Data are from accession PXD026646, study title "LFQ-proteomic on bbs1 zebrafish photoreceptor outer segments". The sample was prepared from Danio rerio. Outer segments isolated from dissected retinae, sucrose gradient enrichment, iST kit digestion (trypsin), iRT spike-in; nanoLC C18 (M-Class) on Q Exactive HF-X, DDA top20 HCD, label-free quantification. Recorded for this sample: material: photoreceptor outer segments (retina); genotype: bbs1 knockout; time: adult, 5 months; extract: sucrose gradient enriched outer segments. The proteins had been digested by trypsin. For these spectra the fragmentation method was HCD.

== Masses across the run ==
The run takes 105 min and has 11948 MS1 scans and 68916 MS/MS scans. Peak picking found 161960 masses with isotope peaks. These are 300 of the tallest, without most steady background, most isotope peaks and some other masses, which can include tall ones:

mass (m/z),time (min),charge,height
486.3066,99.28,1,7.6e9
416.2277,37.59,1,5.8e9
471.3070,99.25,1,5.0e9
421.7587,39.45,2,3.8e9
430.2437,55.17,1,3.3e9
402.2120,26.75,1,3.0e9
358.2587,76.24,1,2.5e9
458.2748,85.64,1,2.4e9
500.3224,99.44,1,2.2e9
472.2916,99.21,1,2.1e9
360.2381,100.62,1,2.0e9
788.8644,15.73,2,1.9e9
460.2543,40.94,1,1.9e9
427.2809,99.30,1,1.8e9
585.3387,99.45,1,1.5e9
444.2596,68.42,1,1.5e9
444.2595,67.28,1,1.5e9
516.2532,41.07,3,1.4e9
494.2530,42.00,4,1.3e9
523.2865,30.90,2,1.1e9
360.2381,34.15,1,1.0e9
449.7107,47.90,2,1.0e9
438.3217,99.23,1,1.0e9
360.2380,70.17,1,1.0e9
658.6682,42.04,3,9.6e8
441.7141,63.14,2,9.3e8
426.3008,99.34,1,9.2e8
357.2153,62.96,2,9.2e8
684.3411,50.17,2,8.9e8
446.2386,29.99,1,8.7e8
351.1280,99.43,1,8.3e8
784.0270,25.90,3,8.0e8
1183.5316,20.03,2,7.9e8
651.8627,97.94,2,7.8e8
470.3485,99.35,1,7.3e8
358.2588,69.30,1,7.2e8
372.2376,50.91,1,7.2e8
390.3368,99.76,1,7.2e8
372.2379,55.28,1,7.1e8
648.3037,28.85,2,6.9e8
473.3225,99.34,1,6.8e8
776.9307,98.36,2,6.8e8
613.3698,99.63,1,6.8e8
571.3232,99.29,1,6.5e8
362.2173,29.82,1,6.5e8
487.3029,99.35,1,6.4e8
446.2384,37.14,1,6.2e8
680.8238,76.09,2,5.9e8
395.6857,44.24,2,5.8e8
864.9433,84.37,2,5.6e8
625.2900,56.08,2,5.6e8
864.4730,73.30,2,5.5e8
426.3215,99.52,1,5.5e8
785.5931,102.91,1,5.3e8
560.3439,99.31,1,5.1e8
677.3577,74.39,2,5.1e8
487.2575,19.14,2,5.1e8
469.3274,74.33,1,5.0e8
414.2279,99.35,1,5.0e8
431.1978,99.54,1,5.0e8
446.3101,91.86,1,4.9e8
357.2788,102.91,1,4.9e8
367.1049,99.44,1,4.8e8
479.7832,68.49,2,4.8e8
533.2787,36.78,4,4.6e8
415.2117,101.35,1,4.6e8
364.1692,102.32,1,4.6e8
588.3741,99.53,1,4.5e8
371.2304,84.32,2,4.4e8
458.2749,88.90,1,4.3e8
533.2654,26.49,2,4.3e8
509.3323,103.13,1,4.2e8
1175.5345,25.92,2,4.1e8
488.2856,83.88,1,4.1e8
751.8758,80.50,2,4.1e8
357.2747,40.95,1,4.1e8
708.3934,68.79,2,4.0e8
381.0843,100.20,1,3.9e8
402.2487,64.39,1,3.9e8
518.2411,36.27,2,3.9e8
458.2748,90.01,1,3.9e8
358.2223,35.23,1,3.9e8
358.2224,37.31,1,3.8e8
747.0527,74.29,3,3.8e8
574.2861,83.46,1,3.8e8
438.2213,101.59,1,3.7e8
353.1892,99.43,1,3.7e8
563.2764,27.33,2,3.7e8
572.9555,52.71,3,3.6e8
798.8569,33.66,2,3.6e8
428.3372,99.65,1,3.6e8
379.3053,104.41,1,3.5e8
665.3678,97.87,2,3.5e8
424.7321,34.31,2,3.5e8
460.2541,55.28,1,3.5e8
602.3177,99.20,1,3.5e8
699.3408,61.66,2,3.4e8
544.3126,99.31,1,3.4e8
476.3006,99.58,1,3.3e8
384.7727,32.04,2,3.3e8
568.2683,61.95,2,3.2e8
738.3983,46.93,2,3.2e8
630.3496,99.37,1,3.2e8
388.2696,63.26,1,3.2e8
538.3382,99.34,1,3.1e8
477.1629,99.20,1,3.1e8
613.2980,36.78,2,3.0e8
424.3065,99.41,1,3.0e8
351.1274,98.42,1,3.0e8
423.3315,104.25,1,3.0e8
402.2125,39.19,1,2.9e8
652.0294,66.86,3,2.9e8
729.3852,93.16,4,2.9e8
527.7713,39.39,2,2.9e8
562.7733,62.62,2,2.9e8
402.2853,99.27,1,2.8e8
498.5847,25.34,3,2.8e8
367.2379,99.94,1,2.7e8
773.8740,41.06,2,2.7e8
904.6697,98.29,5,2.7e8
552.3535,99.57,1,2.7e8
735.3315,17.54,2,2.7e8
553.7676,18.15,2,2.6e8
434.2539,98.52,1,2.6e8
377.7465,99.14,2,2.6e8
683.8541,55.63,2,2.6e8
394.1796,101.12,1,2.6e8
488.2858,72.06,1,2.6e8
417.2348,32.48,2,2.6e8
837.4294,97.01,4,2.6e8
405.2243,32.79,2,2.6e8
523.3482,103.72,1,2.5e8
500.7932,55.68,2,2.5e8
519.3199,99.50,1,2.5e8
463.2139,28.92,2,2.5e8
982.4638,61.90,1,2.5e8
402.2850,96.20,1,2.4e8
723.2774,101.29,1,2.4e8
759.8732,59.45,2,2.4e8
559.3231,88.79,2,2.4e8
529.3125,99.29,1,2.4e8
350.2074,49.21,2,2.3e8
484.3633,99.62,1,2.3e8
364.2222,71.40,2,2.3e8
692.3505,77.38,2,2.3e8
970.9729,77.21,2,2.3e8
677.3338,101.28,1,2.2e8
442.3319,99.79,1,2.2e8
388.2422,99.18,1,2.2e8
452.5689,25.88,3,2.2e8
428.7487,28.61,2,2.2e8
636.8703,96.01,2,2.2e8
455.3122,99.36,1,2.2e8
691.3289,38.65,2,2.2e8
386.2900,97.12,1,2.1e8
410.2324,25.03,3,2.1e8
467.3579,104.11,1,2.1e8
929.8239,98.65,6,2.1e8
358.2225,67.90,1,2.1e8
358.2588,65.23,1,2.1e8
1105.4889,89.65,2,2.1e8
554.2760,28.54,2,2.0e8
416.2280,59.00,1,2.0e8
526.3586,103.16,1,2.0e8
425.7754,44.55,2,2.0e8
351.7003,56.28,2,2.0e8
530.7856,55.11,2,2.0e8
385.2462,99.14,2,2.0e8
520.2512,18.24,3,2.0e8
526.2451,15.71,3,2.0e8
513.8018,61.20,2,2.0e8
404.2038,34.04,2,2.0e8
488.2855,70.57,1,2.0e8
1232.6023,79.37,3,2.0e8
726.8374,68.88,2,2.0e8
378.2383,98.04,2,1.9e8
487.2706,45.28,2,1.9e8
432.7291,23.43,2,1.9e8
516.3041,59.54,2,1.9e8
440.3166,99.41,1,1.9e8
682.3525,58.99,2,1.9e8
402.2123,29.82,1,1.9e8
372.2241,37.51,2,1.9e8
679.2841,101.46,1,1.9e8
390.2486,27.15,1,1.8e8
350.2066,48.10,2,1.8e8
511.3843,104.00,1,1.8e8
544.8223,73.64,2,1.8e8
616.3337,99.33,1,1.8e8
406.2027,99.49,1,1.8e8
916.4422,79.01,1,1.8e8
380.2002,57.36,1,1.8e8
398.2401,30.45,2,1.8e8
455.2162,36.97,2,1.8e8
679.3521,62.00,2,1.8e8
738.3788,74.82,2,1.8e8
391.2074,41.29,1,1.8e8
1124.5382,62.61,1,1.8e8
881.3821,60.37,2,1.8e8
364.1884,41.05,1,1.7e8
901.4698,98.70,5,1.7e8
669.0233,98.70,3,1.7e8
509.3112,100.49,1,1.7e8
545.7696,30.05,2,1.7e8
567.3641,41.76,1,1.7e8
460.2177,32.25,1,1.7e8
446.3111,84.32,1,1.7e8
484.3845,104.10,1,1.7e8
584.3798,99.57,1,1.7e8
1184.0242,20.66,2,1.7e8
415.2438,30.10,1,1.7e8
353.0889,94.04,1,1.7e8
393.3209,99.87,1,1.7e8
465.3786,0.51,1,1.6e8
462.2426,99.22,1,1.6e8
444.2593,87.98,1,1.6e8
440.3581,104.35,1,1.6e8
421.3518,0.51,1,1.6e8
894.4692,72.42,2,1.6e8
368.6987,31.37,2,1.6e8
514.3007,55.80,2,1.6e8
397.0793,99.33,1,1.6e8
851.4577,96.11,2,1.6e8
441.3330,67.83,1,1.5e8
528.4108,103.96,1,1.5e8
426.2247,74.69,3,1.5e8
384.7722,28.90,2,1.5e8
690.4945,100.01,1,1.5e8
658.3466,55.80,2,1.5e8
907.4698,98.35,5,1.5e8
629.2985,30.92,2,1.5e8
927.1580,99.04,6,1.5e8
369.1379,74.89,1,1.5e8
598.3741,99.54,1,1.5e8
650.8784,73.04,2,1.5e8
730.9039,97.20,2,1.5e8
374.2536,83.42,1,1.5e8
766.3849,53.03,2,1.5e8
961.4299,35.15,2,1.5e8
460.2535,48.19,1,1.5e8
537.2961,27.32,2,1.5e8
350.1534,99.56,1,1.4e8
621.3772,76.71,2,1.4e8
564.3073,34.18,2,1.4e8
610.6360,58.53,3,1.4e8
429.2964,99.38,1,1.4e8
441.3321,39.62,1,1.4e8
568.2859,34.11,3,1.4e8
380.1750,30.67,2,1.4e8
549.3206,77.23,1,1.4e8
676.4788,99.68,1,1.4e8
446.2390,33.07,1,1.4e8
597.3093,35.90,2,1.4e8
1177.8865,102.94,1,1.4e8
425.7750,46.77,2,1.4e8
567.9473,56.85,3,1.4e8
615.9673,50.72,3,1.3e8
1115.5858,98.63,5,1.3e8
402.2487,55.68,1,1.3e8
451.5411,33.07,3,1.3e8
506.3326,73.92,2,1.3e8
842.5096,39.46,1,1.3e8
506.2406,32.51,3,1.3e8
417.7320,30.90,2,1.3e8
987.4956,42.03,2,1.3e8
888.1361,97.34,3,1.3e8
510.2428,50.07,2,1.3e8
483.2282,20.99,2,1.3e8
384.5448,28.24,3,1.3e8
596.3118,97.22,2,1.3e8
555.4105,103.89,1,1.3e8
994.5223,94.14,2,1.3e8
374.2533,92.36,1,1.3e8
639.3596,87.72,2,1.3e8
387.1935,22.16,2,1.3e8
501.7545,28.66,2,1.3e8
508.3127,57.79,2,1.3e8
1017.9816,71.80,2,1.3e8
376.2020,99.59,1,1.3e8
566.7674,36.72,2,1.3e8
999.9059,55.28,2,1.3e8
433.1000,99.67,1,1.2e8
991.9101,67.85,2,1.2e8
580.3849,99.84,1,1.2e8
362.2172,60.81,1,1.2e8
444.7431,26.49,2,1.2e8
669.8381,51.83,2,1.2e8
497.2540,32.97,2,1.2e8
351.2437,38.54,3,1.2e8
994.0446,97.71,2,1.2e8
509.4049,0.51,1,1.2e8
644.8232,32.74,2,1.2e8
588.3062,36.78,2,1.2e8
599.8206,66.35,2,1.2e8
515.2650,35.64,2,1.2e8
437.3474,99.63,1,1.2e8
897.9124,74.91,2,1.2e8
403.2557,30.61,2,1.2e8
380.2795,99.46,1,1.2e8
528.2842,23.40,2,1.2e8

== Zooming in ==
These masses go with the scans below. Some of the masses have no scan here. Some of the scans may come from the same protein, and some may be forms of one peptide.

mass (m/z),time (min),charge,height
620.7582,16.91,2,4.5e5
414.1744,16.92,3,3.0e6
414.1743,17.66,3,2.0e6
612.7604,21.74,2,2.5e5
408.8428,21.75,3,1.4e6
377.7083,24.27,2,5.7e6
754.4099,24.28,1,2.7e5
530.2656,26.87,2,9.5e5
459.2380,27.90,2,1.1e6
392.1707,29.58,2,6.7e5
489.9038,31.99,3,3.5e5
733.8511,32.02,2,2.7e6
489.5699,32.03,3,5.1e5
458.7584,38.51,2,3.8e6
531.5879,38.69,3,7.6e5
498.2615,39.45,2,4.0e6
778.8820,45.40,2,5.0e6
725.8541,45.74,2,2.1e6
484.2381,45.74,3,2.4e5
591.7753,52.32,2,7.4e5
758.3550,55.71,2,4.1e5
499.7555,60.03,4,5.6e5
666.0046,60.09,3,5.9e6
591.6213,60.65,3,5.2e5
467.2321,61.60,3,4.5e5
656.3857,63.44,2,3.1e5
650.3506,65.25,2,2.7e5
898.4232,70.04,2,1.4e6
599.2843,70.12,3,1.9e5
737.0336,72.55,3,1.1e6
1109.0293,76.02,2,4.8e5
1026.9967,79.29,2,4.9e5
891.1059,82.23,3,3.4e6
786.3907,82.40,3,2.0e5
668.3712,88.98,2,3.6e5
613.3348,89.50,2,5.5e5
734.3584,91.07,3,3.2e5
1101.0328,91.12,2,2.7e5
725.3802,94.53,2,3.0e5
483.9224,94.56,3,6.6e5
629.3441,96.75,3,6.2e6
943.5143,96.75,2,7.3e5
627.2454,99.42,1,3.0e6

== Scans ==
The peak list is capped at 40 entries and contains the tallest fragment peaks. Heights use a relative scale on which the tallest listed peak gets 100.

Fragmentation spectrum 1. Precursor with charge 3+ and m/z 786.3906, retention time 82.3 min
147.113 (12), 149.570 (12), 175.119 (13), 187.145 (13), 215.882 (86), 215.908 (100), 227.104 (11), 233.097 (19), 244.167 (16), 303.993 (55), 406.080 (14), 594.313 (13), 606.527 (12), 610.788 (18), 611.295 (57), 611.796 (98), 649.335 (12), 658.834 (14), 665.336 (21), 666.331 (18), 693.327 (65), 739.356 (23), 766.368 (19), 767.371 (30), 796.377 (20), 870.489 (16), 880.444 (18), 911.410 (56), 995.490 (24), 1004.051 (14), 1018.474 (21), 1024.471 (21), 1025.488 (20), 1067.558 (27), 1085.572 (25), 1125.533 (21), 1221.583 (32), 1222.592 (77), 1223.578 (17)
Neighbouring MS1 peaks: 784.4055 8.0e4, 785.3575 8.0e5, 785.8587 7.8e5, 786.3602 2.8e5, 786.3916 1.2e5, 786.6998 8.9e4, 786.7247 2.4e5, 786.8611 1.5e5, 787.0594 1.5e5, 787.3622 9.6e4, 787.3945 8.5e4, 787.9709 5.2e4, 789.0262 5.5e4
Top hit: RLTQEQLDTFTLDMNAAYAR, good
Assigned peaks: {"y8+": 911.410, "b9-H2O+": 1067.558, "y6+": 665.336, "y10+": 1125.533, "y7+": 796.377, "b11-NH3++": 658.834, "y1+": 175.119}

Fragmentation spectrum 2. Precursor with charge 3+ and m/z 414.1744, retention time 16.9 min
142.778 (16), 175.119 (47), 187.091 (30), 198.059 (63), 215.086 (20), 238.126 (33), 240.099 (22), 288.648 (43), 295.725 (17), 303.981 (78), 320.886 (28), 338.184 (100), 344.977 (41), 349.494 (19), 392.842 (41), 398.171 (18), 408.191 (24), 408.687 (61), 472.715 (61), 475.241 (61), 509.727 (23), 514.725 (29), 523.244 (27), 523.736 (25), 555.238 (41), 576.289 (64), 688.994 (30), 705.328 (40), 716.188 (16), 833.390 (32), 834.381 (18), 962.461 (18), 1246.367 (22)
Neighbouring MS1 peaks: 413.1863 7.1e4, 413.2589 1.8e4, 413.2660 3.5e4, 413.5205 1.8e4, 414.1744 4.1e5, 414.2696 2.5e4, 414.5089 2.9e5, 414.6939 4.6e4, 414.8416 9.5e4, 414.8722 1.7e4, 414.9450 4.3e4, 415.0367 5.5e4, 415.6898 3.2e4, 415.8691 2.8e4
Top hit: MM(ox)EQETHYR, good; alternatively M(ox)MEQETHYR, speculative
The peaks do not settle the modification site.
Assigned peaks (best match): {"y2+": 338.184, "y4+": 576.289, "y7-H2O++": 472.715, "y6-NH3++": 408.687, "y3+": 475.241, "y1+": 175.119, "y4++": 288.648, "y8++": 555.238, "parent-CH4SO+++": 392.842, "y5+": 705.328, "y3++": 238.126, "y6+": 833.390, "y6-H2O++": 408.191, "b2-CH4SO+": 215.086}

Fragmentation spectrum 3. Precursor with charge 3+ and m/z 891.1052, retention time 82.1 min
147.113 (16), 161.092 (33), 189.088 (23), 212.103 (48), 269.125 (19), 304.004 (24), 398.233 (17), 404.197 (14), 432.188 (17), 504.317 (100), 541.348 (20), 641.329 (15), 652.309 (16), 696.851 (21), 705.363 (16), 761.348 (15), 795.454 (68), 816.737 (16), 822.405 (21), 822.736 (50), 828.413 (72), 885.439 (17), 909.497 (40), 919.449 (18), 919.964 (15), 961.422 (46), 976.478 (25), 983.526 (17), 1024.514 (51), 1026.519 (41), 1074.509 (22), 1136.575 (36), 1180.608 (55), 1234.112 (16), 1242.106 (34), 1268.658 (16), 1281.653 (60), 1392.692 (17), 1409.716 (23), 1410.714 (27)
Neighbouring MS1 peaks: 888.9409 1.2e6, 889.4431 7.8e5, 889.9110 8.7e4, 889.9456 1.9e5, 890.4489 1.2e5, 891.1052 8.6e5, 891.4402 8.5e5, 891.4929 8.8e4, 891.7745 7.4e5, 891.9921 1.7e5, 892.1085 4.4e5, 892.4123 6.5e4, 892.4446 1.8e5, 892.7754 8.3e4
Top hit: STPNGYTLDEAIQTGVDNPGHPFIK, firm
Assigned peaks: {"y4+": 504.317, "y23+++": 828.413, "y7+": 795.454, "y12+": 1281.653, "y11+": 1180.608, "y9+": 1024.514, "int. PN": 212.103, "y19++": 1026.519, "y8+": 909.497, "y21++": 1136.575, "y23++": 1242.106, "a2+": 161.092, "y13+ iso1": 1410.714, "b2+": 189.088, "y13+": 1409.716, "y13-NH3++": 696.851, "int. PNG": 269.125, "y17++": 919.449, "y7++": 398.233, "y13-NH3+": 1392.692, "int. PNGY": 432.188, "parent-NH3+++": 885.439, "y13++": 705.363, "y1+": 147.113, "y12++": 641.329}

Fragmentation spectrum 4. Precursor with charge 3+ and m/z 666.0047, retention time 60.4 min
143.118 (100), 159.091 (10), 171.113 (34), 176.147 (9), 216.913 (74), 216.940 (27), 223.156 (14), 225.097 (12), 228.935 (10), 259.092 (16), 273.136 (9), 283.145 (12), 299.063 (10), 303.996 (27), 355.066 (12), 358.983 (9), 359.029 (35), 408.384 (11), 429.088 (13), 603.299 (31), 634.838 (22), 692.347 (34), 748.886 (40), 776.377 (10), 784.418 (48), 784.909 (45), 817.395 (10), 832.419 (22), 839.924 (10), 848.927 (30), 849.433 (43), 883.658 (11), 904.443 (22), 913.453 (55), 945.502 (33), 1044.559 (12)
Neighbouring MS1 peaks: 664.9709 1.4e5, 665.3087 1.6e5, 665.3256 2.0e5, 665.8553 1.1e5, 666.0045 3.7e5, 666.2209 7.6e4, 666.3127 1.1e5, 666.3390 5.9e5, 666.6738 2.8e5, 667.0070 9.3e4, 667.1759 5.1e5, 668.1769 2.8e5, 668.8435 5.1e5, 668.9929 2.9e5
Top hit: GIEEAIDSHVIAEEEARK, firm
Assigned peaks: {"a2+": 143.118, "y16++": 913.453, "y14++": 784.418, "y15++ iso1": 849.433, "y13++": 748.886, "b2+": 171.113, "y12++": 692.347, "y8+": 945.502, "y15++": 848.927, "y7+": 832.419, "y16-H2O++": 904.443, "y11++": 634.838, "int. EE": 259.092, "y9+": 1044.559, "int. SH": 225.097, "y15-H2O++": 839.924}

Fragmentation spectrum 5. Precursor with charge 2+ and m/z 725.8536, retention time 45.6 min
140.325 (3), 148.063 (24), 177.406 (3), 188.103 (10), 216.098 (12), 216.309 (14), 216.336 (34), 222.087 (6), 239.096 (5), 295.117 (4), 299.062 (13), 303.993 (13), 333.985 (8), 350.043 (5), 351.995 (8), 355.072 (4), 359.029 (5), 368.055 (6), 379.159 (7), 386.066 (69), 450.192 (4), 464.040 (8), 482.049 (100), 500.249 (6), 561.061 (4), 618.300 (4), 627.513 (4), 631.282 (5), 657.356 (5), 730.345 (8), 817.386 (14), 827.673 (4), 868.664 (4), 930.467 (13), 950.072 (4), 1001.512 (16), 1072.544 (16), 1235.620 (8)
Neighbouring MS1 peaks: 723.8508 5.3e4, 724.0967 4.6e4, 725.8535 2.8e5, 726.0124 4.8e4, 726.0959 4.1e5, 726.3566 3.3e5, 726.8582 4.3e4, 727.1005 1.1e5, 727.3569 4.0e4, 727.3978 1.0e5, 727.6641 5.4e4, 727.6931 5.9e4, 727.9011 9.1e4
Top hit: NTYAALSVMHSEK, firm
Assigned peaks: {"y9+": 1001.512, "y10+": 1072.544, "y7+": 817.386, "y8+": 930.467, "b2+": 216.098, "a2+": 188.103, "y6+": 730.345, "y11+": 1235.620, "b3+": 379.159, "y4+": 500.249, "y5+": 631.282, "b4+": 450.192, "y11++": 618.300}

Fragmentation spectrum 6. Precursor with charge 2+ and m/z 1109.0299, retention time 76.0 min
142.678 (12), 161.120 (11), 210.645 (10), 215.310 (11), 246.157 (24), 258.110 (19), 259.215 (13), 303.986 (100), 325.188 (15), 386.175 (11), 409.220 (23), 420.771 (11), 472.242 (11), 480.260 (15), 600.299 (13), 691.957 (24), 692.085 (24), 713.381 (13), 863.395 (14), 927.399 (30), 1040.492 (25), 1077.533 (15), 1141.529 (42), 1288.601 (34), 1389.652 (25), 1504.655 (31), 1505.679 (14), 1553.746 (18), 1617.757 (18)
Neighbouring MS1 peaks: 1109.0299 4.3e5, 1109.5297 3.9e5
Top hit: LTQEQLDTFTLDM(ox)NAAYAR, firm
Assigned peaks: {"y10+": 1141.529, "y11+": 1288.601, "y13+": 1504.655, "y8+": 927.399, "y9+": 1040.492, "y12+": 1389.652, "y2+": 246.157, "y3+": 409.220, "int. QE": 258.110, "y14+": 1617.757, "y4+": 480.260, "b3-H2O+": 325.188, "y10-CH4SO+": 1077.533, "b6+": 713.381, "b5+": 600.299, "b4+": 472.242}

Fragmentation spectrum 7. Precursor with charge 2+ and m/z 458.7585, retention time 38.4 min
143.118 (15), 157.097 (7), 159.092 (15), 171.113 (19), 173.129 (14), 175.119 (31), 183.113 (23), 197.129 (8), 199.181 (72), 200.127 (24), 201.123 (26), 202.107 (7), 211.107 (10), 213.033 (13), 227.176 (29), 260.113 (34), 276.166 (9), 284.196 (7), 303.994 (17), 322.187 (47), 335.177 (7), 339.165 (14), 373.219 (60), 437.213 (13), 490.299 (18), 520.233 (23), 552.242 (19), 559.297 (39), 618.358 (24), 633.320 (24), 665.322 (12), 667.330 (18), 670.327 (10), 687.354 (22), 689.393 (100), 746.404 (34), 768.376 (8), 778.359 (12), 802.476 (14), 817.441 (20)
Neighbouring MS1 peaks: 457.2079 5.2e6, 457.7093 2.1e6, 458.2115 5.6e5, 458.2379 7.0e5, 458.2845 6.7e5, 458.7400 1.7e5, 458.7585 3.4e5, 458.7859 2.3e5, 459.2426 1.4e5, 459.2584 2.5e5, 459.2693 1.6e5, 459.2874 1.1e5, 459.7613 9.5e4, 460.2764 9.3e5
Top hit: VALIDETR, firm
Assigned peaks: {"y6+": 746.404, "y1+": 175.119, "y5+": 633.320, "y4+": 520.233, "y7+": 817.441, "b2+": 171.113, "a2+": 143.118, "y2+": 276.166, "b3+": 284.196}

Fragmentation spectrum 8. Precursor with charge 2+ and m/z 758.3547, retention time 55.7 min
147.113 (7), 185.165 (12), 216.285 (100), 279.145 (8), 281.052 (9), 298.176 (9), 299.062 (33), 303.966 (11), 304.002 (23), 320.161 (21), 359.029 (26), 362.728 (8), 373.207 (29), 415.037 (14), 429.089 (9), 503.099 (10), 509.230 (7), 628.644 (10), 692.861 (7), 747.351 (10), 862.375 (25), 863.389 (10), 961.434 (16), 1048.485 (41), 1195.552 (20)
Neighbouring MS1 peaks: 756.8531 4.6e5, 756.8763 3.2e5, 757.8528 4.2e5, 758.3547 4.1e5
Top hit: VGYFSVDADSTPEK as its M+1 isotope, firm
Assigned peaks: {"y10+": 1048.485, "y3+": 373.207, "y8+": 862.375, "b3+": 320.161, "y11+": 1195.552, "y9+": 961.434, "y7+": 747.351, "y1+": 147.113}

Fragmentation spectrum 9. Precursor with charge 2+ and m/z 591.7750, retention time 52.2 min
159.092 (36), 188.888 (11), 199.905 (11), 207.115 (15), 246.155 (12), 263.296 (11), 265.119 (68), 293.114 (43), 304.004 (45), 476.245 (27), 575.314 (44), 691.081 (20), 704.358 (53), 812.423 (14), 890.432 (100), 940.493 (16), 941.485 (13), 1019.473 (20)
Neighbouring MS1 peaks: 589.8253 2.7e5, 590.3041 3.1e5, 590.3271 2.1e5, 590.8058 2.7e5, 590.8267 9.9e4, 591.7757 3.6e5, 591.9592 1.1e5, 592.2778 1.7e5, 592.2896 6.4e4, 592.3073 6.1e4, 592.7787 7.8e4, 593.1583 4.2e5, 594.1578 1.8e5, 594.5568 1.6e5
Top hit: YEWEVTEAR, firm
Assigned peaks: {"y7+": 890.432, "a2+": 265.119, "y6+": 704.358, "y5+": 575.314, "b2+": 293.114, "Imm-W": 159.092, "y4+": 476.245, "y8+": 1019.473, "y2+": 246.155}

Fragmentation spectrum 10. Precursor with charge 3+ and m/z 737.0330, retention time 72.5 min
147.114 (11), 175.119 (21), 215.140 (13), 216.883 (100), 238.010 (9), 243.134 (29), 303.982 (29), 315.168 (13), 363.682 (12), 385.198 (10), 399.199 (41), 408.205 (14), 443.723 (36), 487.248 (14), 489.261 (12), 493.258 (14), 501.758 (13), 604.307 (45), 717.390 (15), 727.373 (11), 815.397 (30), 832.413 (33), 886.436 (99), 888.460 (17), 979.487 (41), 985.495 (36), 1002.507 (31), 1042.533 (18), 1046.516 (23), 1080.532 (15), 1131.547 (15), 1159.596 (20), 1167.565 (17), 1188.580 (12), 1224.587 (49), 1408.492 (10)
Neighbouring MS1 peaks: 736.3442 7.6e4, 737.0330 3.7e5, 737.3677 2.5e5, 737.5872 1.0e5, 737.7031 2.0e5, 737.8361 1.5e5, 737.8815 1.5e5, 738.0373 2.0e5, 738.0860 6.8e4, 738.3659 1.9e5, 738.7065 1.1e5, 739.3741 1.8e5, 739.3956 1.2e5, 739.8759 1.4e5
Top hit: RGTGGVDTAAVGSTFDISNLDR, good
Assigned peaks: {"b10+": 886.436, "y11+": 1224.587, "y5+": 604.307, "y8+": 979.487, "b9-H2O++": 399.199, "b10++": 443.723, "y7+": 832.413, "b9+": 815.397, "y1+": 175.119, "b12+": 1042.533, "y10+": 1167.565, "y6+": 717.390, "y9+": 1080.532, "b11++": 493.258, "b9++": 408.205, "int. ISN": 315.168, "b8-H2O++": 363.682}

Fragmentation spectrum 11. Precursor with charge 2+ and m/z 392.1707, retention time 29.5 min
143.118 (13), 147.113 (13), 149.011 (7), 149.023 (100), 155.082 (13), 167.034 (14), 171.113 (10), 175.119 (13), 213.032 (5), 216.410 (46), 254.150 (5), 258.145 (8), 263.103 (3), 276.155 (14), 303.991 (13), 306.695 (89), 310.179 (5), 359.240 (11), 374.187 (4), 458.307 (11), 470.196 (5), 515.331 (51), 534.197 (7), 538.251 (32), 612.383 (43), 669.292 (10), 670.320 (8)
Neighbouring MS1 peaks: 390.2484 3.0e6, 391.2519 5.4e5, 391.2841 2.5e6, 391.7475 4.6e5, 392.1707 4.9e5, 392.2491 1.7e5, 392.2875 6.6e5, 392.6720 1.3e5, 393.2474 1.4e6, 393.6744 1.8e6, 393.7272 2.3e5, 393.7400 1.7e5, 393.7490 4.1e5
Top hit: GGMFDEK, good
Assigned peaks: {"y4+": 538.251, "y2+": 276.155, "y1+": 147.113, "y5+": 669.292, "y2-H2O+": 258.145}

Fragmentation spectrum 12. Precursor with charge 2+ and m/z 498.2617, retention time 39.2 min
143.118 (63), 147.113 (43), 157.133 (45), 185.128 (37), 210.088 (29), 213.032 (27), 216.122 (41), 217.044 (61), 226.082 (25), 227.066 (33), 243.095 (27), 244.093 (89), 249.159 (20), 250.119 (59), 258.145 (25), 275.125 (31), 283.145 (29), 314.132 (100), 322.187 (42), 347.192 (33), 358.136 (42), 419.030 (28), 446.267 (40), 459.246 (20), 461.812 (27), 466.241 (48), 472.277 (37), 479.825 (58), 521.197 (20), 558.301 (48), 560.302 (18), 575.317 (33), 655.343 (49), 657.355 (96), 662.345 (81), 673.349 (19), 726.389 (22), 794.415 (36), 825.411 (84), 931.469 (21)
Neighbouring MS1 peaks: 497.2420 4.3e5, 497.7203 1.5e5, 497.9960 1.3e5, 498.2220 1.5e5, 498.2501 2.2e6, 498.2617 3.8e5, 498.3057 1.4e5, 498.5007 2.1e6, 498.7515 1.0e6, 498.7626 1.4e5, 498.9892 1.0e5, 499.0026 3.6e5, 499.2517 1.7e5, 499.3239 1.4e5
Top hit: GIYSEASLR, firm
Assigned peaks: {"y7+": 825.411, "y6+": 662.345, "a2+": 143.118, "y4+": 446.267, "y5+": 575.317}

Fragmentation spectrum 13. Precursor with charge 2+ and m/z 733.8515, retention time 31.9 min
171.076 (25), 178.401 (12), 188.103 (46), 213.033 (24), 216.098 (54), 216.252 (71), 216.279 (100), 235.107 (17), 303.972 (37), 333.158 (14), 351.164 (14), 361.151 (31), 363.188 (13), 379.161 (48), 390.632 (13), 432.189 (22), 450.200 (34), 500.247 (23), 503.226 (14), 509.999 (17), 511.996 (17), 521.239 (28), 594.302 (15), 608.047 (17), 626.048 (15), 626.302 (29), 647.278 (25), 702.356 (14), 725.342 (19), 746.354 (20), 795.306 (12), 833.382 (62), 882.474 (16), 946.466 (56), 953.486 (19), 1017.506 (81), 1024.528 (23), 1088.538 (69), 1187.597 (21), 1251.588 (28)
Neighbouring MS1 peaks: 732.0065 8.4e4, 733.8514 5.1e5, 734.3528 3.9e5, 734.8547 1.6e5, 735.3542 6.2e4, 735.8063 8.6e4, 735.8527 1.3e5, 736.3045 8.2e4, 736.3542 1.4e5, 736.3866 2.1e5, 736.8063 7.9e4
Compared with scan 5, this peptide measures about 16.00 Da heavier. Recurring here: scan 5's b2+, b3+, b4+ and y4+. Moved by the same mass: scan 5's y5+ to 647.278, y6+ to 746.354, y7+ to 833.382, y8+ to 946.466, y9+ to 1017.506.
Top hit: NTYAALSVM(ox)HSEK, firm
Assigned peaks: {"y9+": 1017.506, "y10+": 1088.538, "y7+": 833.382, "y8+": 946.466, "b2+": 216.098, "b3+": 379.161, "a2+": 188.103, "b4+": 450.200, "b3-H2O+": 361.151, "y11++": 626.302, "y11+": 1251.588, "b5+": 521.239, "y5+": 647.278, "y4+": 500.247, "b4-H2O+": 432.189, "y11-CH4SO+": 1187.597, "y6+": 746.354, "parent-NH3++": 725.342, "int. YA": 235.107, "y11-CH4SO++": 594.302, "b5-H2O+": 503.226, "a3+": 351.164, "y3+": 363.188}

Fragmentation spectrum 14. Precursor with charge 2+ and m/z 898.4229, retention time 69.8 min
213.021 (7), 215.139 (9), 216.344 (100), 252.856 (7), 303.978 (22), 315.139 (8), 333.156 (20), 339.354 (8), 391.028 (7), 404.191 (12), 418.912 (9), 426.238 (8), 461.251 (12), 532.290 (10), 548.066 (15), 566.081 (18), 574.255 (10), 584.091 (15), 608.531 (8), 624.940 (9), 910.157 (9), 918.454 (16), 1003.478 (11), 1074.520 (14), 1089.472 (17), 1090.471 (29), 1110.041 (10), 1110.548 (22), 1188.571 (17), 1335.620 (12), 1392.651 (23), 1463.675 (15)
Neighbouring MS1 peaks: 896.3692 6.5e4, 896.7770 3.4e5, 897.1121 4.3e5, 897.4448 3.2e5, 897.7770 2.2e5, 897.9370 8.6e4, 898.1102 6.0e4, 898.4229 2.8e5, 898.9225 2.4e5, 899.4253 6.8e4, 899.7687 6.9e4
Top hit: FGQAGFNADVQEAWQK, good
Assigned peaks: {"y12+": 1392.651, "b3+": 333.156, "y10+": 1188.571, "y13+": 1463.675, "y9+": 1074.520, "b13+": 1335.620, "y3+": 461.251, "b4+": 404.191, "y8+": 1003.478, "y4+": 532.290}

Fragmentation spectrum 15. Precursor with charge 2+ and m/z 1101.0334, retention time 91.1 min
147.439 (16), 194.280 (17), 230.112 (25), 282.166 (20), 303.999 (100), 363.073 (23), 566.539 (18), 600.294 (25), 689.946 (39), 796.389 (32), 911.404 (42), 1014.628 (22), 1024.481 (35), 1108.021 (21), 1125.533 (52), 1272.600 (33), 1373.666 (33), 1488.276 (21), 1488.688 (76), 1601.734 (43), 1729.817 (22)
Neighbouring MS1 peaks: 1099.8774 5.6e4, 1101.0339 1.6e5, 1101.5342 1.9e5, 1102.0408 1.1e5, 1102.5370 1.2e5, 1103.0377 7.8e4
Compared with scan 6, this peptide measures about 15.99 Da lighter. Shared peaks include scan 6's b5+. Shifted by that mass: that scan's y8+ to 911.404, y9+ to 1024.481, y10+ to 1125.533, y11+ to 1272.600, y12+ to 1373.666.
Top hit: LTQEQLDTFTLDMNAAYAR, firm
Assigned peaks: {"y13+": 1488.688, "y10+": 1125.533, "y14+": 1601.734, "y8+": 911.404, "y9+": 1024.481, "y11+": 1272.600, "y12+": 1373.666, "y7+": 796.389, "int. TQ": 230.112, "b5+": 600.294, "y15+": 1729.817}

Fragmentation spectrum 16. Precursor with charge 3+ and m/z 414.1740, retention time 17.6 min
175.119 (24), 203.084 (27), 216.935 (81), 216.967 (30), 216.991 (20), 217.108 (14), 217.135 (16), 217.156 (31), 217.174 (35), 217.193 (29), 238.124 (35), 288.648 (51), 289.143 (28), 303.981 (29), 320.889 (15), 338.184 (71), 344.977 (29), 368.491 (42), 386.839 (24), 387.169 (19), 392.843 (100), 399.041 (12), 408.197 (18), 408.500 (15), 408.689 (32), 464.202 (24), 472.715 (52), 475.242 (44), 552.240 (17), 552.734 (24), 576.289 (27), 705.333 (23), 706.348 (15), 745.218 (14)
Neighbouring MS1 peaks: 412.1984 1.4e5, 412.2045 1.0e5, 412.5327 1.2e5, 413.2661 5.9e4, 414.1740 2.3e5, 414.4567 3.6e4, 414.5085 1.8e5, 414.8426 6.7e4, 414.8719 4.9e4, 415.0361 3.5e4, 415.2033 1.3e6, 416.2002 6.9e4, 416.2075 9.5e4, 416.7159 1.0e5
The same precursor as scan 2. A modification may sit on another residue here, which would move the fragments between the two sites. The peaks in common include that scan's y1+, y2+, y3+, y3++, y4+, y4++ and y5+.
Top hit: M(ox)MEQETHYR, fair; alternatively MM(ox)EQETHYR, speculative
The peaks do not settle the modification site.
Assigned peaks (best match): {"parent-CH4SO+++": 392.843, "y2+": 338.184, "y7-H2O++": 472.715, "y4++": 288.648, "y3+": 475.242, "y3++": 238.124, "y6-NH3++": 408.689, "y4+": 576.289, "y1+": 175.119, "y5+": 705.333, "y6-H2O++": 408.197, "parent-NH3+++": 408.500}

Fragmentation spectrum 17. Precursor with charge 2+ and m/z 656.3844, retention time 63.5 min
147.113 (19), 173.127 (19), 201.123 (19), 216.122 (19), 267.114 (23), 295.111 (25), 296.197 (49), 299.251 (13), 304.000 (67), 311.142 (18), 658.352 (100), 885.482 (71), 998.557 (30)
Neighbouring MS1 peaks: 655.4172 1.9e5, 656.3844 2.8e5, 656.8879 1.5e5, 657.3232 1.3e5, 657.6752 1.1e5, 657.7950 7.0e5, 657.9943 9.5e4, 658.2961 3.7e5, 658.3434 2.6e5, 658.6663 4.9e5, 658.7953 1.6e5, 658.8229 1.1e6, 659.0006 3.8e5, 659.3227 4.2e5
Top hit: VTIINLPTNAQK, good
Assigned peaks: {"y6+": 658.352, "y8+": 885.482, "b3-H2O+": 296.197, "y9+": 998.557, "y1+": 147.113, "a2+": 173.127, "b2+": 201.123}

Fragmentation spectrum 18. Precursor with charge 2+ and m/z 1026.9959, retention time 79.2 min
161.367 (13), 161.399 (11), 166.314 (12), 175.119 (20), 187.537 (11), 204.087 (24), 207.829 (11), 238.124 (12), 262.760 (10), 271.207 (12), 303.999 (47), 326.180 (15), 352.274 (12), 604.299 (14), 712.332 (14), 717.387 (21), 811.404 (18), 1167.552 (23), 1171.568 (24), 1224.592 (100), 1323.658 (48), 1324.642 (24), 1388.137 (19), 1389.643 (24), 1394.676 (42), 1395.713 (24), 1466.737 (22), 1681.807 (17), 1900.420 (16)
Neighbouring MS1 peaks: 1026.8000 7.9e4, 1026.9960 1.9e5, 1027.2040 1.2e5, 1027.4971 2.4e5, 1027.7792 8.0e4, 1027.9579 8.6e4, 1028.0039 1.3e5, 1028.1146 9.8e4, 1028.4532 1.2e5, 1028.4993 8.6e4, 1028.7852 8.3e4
Against scan 10, this peptide measures about 156.10 Da lighter. Recurring here: scan 10's y1+, y5+, y6+, y10+ and y11+.
Top hit: GTGGVDTAAVGSTFDISNLDR, good
Assigned peaks: {"y11+": 1224.592, "y12+": 1323.658, "y13+": 1394.676, "y10+": 1167.552, "y6+": 717.387, "y1+": 175.119, "b10-H2O+": 811.404, "y16+": 1681.807, "b9-H2O+": 712.332, "y5+": 604.299}

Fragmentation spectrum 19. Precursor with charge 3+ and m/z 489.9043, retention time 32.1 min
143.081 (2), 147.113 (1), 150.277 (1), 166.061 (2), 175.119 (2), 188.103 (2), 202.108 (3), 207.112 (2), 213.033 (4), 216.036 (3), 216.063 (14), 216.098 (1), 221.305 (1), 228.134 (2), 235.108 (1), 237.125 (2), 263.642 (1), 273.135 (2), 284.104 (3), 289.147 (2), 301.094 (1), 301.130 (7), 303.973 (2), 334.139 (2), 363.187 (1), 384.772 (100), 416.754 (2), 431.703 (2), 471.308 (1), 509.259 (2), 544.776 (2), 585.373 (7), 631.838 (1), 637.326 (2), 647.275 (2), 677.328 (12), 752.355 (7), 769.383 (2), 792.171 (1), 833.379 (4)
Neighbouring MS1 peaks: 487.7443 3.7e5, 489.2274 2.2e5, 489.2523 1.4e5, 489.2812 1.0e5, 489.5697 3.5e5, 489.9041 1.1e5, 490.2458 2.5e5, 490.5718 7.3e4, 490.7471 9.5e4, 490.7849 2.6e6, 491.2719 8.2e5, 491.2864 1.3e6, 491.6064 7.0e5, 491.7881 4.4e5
Top hit: NTYAALSVM(ox)HSEK as its M+1 isotope, good
Assigned peaks: {"y7+": 833.379, "y5+": 647.275, "y7-CH4SO+": 769.383, "y10++": 544.776, "y9++": 509.259, "a2+": 188.103, "y3+": 363.187, "b2+": 216.098, "y1+": 147.113}

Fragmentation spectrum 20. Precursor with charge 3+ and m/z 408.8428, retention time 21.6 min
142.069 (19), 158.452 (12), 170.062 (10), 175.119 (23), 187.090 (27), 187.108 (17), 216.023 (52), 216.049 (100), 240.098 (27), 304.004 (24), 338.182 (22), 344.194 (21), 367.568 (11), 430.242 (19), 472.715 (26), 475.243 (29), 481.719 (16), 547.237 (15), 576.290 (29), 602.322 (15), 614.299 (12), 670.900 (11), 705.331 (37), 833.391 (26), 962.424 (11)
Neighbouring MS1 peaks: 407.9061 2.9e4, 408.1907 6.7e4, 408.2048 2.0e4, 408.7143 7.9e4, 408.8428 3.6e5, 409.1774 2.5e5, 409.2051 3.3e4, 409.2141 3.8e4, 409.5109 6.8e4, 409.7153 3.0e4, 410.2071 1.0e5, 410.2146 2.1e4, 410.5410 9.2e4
Compared with scan 2, this peptide measures about 15.99 Da lighter. The peaks in common include scan 2's y1+, y2+, y3+, y4+, y5+ and y6+. Shifted by that mass, divided by the ion's charge: that scan's y8++ to 547.237.
Top hit: MMEQETHYR, firm
Assigned peaks: {"y5+": 705.331, "y3+": 475.243, "y4+": 576.290, "y7-H2O++": 472.715, "y6+": 833.391, "y1+": 175.119, "y2+": 338.182, "y7++": 481.719, "y8++": 547.237, "y7+": 962.424}

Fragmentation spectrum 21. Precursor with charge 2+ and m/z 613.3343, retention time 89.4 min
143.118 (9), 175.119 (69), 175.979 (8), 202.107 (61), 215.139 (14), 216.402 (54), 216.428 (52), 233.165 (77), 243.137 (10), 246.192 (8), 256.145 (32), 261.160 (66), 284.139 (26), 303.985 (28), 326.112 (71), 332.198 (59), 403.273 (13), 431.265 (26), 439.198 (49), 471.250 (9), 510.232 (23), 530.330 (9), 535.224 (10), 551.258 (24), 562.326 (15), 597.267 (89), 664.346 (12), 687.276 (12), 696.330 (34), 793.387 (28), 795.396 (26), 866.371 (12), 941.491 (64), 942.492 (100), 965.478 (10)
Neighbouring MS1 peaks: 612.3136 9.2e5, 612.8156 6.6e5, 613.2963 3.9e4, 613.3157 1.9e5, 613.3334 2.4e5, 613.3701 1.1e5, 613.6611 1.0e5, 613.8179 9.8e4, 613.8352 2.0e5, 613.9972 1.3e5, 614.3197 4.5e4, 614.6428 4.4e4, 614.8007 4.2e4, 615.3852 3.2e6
Top hit: FLAVVVSALC(triox)R, good
Assigned peaks: {"y5+": 597.267, "a2+": 233.165, "y2+": 326.112, "y1+": 175.119, "b2+": 261.160, "b3+": 332.198, "y3+": 439.198, "y6+": 696.330, "y7+": 795.396, "b4+": 431.265, "y4+": 510.232, "a4+": 403.273, "b5+": 530.330}

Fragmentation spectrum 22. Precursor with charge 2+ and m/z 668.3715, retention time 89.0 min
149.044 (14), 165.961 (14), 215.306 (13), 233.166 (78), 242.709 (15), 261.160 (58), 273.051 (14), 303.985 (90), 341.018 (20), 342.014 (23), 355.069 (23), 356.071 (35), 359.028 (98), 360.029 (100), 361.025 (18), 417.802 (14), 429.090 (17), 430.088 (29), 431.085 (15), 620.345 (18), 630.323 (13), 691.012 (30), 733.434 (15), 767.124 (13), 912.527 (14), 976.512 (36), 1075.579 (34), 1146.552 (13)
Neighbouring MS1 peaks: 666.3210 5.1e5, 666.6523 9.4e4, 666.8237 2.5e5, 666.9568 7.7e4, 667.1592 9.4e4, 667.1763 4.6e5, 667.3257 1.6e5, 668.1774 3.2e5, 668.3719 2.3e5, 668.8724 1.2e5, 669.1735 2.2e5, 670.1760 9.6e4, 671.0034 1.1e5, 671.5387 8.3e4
Top hit: LFVDQLNM(ox)LVK, good
Assigned peaks: {"a2+": 233.166, "b2+": 261.160, "y8+": 976.512, "y9+": 1075.579, "y5+": 620.345, "y6+": 733.434}

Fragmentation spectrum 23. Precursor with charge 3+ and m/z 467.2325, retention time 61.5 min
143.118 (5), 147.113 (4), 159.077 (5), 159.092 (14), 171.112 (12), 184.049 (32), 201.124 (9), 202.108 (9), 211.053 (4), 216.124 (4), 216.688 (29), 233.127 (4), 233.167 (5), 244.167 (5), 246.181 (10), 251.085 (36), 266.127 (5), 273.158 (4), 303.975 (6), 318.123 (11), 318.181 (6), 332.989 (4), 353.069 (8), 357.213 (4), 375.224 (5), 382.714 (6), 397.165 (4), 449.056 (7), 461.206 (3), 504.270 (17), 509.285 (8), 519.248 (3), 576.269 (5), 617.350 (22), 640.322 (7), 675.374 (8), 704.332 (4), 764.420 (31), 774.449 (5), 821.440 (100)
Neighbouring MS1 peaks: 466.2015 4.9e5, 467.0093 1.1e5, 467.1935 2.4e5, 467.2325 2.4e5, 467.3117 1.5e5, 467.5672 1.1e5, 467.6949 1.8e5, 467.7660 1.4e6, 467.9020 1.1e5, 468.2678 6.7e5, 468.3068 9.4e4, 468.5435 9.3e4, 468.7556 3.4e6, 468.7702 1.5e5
Top hit: PYAELWMGAHPK, fair
Assigned peaks: {"Imm-W": 159.092, "y5+": 509.285, "y6+": 640.322, "y2+": 244.167, "y1+": 147.113, "a2+": 233.127, "b4+": 461.206}

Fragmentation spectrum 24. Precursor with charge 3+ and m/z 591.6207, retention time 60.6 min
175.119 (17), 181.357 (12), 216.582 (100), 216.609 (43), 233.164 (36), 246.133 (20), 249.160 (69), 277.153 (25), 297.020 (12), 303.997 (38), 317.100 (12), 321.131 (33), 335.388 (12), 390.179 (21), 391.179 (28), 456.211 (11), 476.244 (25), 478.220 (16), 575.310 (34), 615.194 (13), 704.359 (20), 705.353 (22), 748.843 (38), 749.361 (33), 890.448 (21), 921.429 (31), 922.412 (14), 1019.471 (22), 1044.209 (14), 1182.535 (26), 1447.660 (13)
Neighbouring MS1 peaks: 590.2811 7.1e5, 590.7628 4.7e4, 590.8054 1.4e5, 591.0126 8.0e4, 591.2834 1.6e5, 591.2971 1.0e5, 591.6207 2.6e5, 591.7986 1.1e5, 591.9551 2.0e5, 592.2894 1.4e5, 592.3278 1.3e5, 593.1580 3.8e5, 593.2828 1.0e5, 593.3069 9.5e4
Compared with scan 9, the neutral mass is about 590.30 Da heavier. The peaks in common include scan 9's y4+, y5+, y6+ and y8+.
Top hit: YLADKYEWEVTEAR, firm
Assigned peaks: {"a2+": 249.160, "y12++": 748.843, "y5+": 575.310, "y9+": 1182.535, "y4+": 476.244, "b2+": 277.153, "y8+": 1019.471, "y6+": 704.359, "y1+": 175.119}

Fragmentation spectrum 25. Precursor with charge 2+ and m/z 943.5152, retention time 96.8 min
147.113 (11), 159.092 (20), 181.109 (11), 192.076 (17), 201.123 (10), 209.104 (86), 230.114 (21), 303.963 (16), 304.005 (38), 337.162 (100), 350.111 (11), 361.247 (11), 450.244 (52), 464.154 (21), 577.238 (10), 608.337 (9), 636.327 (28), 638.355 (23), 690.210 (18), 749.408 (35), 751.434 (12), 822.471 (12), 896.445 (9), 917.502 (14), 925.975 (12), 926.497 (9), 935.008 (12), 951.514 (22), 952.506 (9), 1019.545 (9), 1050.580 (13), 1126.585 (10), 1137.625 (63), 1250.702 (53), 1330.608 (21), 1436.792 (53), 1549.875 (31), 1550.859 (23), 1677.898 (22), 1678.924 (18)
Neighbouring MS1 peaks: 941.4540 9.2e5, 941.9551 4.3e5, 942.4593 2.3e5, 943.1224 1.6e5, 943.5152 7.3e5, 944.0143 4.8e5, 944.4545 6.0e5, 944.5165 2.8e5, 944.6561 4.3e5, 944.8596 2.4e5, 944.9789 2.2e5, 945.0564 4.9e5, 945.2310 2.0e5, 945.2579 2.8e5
Top hit: AHQLWLSVEALNYTLK, firm
Assigned peaks: {"b3+": 337.162, "b2+": 209.104, "y10+": 1137.625, "y12+": 1436.792, "y11+": 1250.702, "b4+": 450.244, "b6+": 749.408, "y13+": 1549.875, "b5+": 636.327, "y5+": 638.355, "y8+": 951.514, "y14+": 1677.898, "Imm-W": 159.092, "b8-H2O+": 917.502, "y9+": 1050.580, "y7+": 822.471, "parent-NH3++": 935.008, "y6+": 751.434, "a2+": 181.109, "y1+": 147.113, "y3+": 361.247, "int. LS": 201.123}

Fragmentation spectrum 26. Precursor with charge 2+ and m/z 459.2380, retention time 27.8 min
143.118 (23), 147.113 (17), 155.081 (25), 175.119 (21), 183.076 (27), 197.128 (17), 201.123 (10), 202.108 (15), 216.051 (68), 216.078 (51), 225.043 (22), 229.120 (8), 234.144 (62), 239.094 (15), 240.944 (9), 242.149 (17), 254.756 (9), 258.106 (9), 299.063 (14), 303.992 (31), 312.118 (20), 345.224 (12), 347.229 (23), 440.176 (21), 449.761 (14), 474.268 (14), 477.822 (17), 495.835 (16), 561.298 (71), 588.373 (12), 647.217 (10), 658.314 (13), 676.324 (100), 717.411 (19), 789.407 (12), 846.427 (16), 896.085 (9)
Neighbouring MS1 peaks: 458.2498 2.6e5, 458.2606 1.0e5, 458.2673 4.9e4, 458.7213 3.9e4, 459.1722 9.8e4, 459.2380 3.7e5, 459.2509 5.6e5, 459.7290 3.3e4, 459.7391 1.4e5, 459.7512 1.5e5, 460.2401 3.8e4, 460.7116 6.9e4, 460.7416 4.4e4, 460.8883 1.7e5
Top hit: AGLDSEVAR, firm
Assigned peaks: {"y6+": 676.324, "y5+": 561.298, "y1+": 175.119, "b3+": 242.149, "y8+": 846.427, "y4+": 474.268, "y6-H2O+": 658.314, "y3+": 345.224, "y7+": 789.407}

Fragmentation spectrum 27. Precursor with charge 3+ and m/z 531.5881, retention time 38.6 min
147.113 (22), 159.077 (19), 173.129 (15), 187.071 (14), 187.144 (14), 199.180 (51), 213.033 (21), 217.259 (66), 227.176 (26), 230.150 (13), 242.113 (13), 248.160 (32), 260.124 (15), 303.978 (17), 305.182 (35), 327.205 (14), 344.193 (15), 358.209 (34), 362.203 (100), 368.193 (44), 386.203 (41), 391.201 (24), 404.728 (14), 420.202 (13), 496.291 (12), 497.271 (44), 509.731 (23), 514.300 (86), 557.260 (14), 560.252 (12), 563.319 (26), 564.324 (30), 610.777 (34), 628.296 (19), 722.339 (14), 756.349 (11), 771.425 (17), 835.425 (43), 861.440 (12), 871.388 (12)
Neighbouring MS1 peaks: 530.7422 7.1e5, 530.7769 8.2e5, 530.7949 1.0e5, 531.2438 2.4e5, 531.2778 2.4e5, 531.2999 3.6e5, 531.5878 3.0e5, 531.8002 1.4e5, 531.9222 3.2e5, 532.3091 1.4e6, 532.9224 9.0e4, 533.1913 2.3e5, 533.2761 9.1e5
Top hit: TGTITTFDQAHNMR, firm
Assigned peaks: {"y10++": 610.777, "y8++": 509.731, "b2+": 159.077, "y5+": 628.296, "b3+": 260.124, "y4+": 557.260, "y3+": 420.202, "b3-H2O+": 242.113, "y7+": 871.388, "y9++": 560.252, "y6+": 756.349}

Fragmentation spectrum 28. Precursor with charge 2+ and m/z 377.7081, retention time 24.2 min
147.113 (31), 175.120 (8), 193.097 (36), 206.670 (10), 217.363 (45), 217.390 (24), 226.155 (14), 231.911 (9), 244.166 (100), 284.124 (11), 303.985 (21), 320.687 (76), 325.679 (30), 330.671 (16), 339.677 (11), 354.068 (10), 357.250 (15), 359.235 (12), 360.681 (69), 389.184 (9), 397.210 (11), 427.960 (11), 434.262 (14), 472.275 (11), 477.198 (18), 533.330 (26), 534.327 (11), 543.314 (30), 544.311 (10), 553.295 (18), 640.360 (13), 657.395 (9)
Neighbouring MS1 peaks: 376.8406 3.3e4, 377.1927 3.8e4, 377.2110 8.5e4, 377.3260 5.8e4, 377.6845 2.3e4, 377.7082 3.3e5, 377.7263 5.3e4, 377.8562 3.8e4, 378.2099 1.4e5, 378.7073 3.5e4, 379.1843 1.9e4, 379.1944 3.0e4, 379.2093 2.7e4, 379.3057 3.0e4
Top hit: NPADLPK, firm
Assigned peaks: {"y2+": 244.166, "y6++": 320.687, "y1+": 147.113, "y5+": 543.314, "y3+": 357.250, "y2-H2O+": 226.155, "y6+": 640.360, "int. PAD": 284.124, "y4+": 472.275, "int. PADL": 397.210}

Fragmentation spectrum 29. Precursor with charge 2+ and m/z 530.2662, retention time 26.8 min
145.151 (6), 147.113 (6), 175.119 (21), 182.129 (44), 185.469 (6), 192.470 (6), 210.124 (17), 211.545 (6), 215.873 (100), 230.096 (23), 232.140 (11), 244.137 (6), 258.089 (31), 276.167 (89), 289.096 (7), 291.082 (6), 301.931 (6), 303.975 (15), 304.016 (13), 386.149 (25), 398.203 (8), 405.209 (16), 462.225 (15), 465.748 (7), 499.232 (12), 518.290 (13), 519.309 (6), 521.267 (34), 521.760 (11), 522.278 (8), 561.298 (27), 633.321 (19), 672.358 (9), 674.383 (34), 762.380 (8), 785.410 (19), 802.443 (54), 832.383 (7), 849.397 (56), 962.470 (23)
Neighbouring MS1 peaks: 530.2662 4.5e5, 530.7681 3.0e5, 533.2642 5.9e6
Top hit: PC(cam)QIVADTR, firm
Assigned peaks: {"y2+": 276.167, "y7+": 802.443, "y6+": 674.383, "parent-H2O++": 521.267, "b2+": 258.089, "y5+": 561.298, "b3+": 386.149, "y8+": 962.470, "a2+": 230.096, "y1+": 175.119, "y7-NH3+": 785.410, "y4+": 462.225, "b4+": 499.232, "parent-NH3++": 521.760, "int. C(cam)Q": 289.096}

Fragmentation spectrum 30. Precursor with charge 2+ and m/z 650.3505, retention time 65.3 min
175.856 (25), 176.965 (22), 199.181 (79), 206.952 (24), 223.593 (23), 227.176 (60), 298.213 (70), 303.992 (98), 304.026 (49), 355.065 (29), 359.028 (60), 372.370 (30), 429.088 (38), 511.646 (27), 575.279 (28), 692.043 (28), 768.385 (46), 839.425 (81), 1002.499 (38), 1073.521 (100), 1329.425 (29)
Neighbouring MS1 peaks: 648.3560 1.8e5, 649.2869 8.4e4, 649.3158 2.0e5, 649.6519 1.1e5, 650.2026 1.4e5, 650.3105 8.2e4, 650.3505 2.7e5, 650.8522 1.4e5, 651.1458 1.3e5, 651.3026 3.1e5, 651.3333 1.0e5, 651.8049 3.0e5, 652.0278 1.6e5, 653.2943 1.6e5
Top hit: LLAYATYSIER, good
Assigned peaks: {"y9+": 1073.521, "y7+": 839.425, "a2+": 199.181, "b3+": 298.213, "b2+": 227.176, "y6+": 768.385, "y8+": 1002.499}

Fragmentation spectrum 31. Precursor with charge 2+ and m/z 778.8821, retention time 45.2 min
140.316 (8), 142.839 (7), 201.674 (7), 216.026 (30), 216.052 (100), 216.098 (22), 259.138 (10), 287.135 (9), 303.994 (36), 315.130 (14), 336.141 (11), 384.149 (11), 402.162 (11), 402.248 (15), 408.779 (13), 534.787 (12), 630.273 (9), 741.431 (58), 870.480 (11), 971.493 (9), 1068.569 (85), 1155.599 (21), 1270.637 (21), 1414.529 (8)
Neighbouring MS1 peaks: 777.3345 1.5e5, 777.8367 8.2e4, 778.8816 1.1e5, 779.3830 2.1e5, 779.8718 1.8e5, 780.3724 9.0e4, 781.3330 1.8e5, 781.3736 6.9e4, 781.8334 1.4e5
Top hit: SAGADSPTEPLEGAVR, good
Assigned peaks: {"y10+": 1068.569, "y7+": 741.431, "b3+": 216.098, "y11+": 1155.599, "y12+": 1270.637, "y4+": 402.248, "int. AGAD": 315.130, "y10++": 534.787, "b5-H2O+": 384.149, "b5+": 402.162, "a4+": 259.138, "b4+": 287.135}

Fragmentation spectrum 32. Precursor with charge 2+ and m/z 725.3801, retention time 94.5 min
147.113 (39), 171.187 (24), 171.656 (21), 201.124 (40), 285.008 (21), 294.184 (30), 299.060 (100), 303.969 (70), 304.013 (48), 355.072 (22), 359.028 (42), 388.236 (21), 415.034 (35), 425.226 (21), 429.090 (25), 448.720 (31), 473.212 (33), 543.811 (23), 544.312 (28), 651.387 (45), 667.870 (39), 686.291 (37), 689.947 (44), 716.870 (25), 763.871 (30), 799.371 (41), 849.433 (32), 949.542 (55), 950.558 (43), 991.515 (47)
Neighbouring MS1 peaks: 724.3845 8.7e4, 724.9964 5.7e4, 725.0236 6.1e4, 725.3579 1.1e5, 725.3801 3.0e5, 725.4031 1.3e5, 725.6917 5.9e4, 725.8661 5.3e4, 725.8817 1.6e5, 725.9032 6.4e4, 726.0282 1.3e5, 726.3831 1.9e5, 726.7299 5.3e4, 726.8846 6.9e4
Top hit: DTFHGQLPFLFK, firm
Assigned peaks: {"y8+": 949.542, "y5+": 651.387, "b7+": 799.371, "y11++": 667.870, "y1+": 147.113, "b6+": 686.291, "b8++": 448.720, "y2+": 294.184, "y9++ iso1": 544.312, "parent-NH3++": 716.870, "y9++": 543.811}

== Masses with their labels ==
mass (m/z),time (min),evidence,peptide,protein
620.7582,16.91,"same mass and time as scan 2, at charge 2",MM(ox)EQETHYR (site uncertain),immt
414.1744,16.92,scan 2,MM(ox)EQETHYR (site uncertain),immt
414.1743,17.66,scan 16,M(ox)MEQETHYR (site uncertain),immt
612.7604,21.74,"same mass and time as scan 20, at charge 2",MMEQETHYR,immt
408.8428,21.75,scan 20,MMEQETHYR,immt
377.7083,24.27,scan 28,NPADLPK,eef2b
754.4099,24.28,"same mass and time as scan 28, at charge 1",NPADLPK,eef2b
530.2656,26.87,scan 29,PC(cam)QIVADTR,eef2b
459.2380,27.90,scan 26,AGLDSEVAR,mpi
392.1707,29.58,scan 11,GGMFDEK,ckmt1
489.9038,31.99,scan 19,NTYAALSVM(ox)HSEK as its M+1 isotope,ba1 (or a close relative)
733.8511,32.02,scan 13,NTYAALSVM(ox)HSEK,ba1 (or a close relative)
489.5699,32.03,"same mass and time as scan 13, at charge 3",NTYAALSVM(ox)HSEK,ba1 (or a close relative)
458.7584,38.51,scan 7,VALIDETR,immt
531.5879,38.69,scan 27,TGTITTFDQAHNMR,eef2b
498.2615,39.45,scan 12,GIYSEASLR,immt
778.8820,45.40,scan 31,SAGADSPTEPLEGAVR,immt
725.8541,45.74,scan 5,NTYAALSVMHSEK,ba1 (or a close relative)
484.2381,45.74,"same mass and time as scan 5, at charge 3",NTYAALSVMHSEK,ba1 (or a close relative)
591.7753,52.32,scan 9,YEWEVTEAR,eef2b
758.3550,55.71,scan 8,VGYFSVDADSTPEK as its M+1 isotope,qars1
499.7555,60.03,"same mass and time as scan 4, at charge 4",GIEEAIDSHVIAEEEARK,immt
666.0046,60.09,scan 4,GIEEAIDSHVIAEEEARK,immt
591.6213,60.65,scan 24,YLADKYEWEVTEAR,eef2b
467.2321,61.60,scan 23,PYAELWMGAHPK (uncertain),"mpi, if the peptide is right"
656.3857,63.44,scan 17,VTIINLPTNAQK,qars1
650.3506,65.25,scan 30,LLAYATYSIER,immt
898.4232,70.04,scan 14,FGQAGFNADVQEAWQK,ba1 (or a close relative)
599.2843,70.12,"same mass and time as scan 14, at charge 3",FGQAGFNADVQEAWQK,ba1 (or a close relative)
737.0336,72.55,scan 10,RGTGGVDTAAVGSTFDISNLDR,ckmt1
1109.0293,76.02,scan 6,LTQEQLDTFTLDM(ox)NAAYAR,immt
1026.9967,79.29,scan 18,GTGGVDTAAVGSTFDISNLDR,ckmt1
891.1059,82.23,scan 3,STPNGYTLDEAIQTGVDNPGHPFIK,ckmt1
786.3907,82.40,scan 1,RLTQEQLDTFTLDMNAAYAR,immt
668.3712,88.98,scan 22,LFVDQLNM(ox)LVK,mpi
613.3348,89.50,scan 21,FLAVVVSALC(triox)R,ba1 (or a close relative)
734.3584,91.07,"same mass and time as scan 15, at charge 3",LTQEQLDTFTLDMNAAYAR,immt
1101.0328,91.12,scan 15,LTQEQLDTFTLDMNAAYAR,immt
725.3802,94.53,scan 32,DTFHGQLPFLFK,mpi
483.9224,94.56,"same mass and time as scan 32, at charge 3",DTFHGQLPFLFK,mpi
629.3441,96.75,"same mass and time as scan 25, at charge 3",AHQLWLSVEALNYTLK,immt
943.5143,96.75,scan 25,AHQLWLSVEALNYTLK,immt
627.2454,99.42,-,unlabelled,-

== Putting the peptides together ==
- Scans 1, 2, 4, 6, 7, 12, 15, 16, 20, 25, 30 and 31: 9 peptides of MICOS complex subunit MIC60 (immt, Q6PFS4). These scans cover residues 518-546, 549-598, 625-633, 646-653 and 691-701 of its 757 residues.
- Scans 3, 10, 11 and 18: 4 peptides of Creatine kinase U-type, mitochondrial (ckmt1, Q7ZUN7). These scans cover residues 80-104, 152-158 and 354-375 of its 417 residues.
- Scans 5, 13, 14, 19 and 21: 3 peptides of Hemoglobin subunit beta-1 (ba1, Q90486). These scans cover residues 84-96 and 119-145 of its 148 residues. 2 of the peptides could also come from a close relative.
- Scans 8 and 17: 2 peptides of Glutamine--tRNA ligase (qars1, A0AB13AB14). These scans cover residues 576-587 and 745-758 of its 774 residues.
- Scans 9, 24, 27, 28 and 29: 5 peptides of Elongation factor 2b (eef2b, Q6P3J5). These scans cover residues 482-495, 513-519, 634-647 and 831-839 of its 858 residues.
- Scans 22, 26 and 32: 3 peptides of Mannose-6-phosphate isomerase (mpi, Q3ZB95). These scans cover residues 21-29, 88-99 and 207-217 of its 422 residues. Scan 23 may belong here too.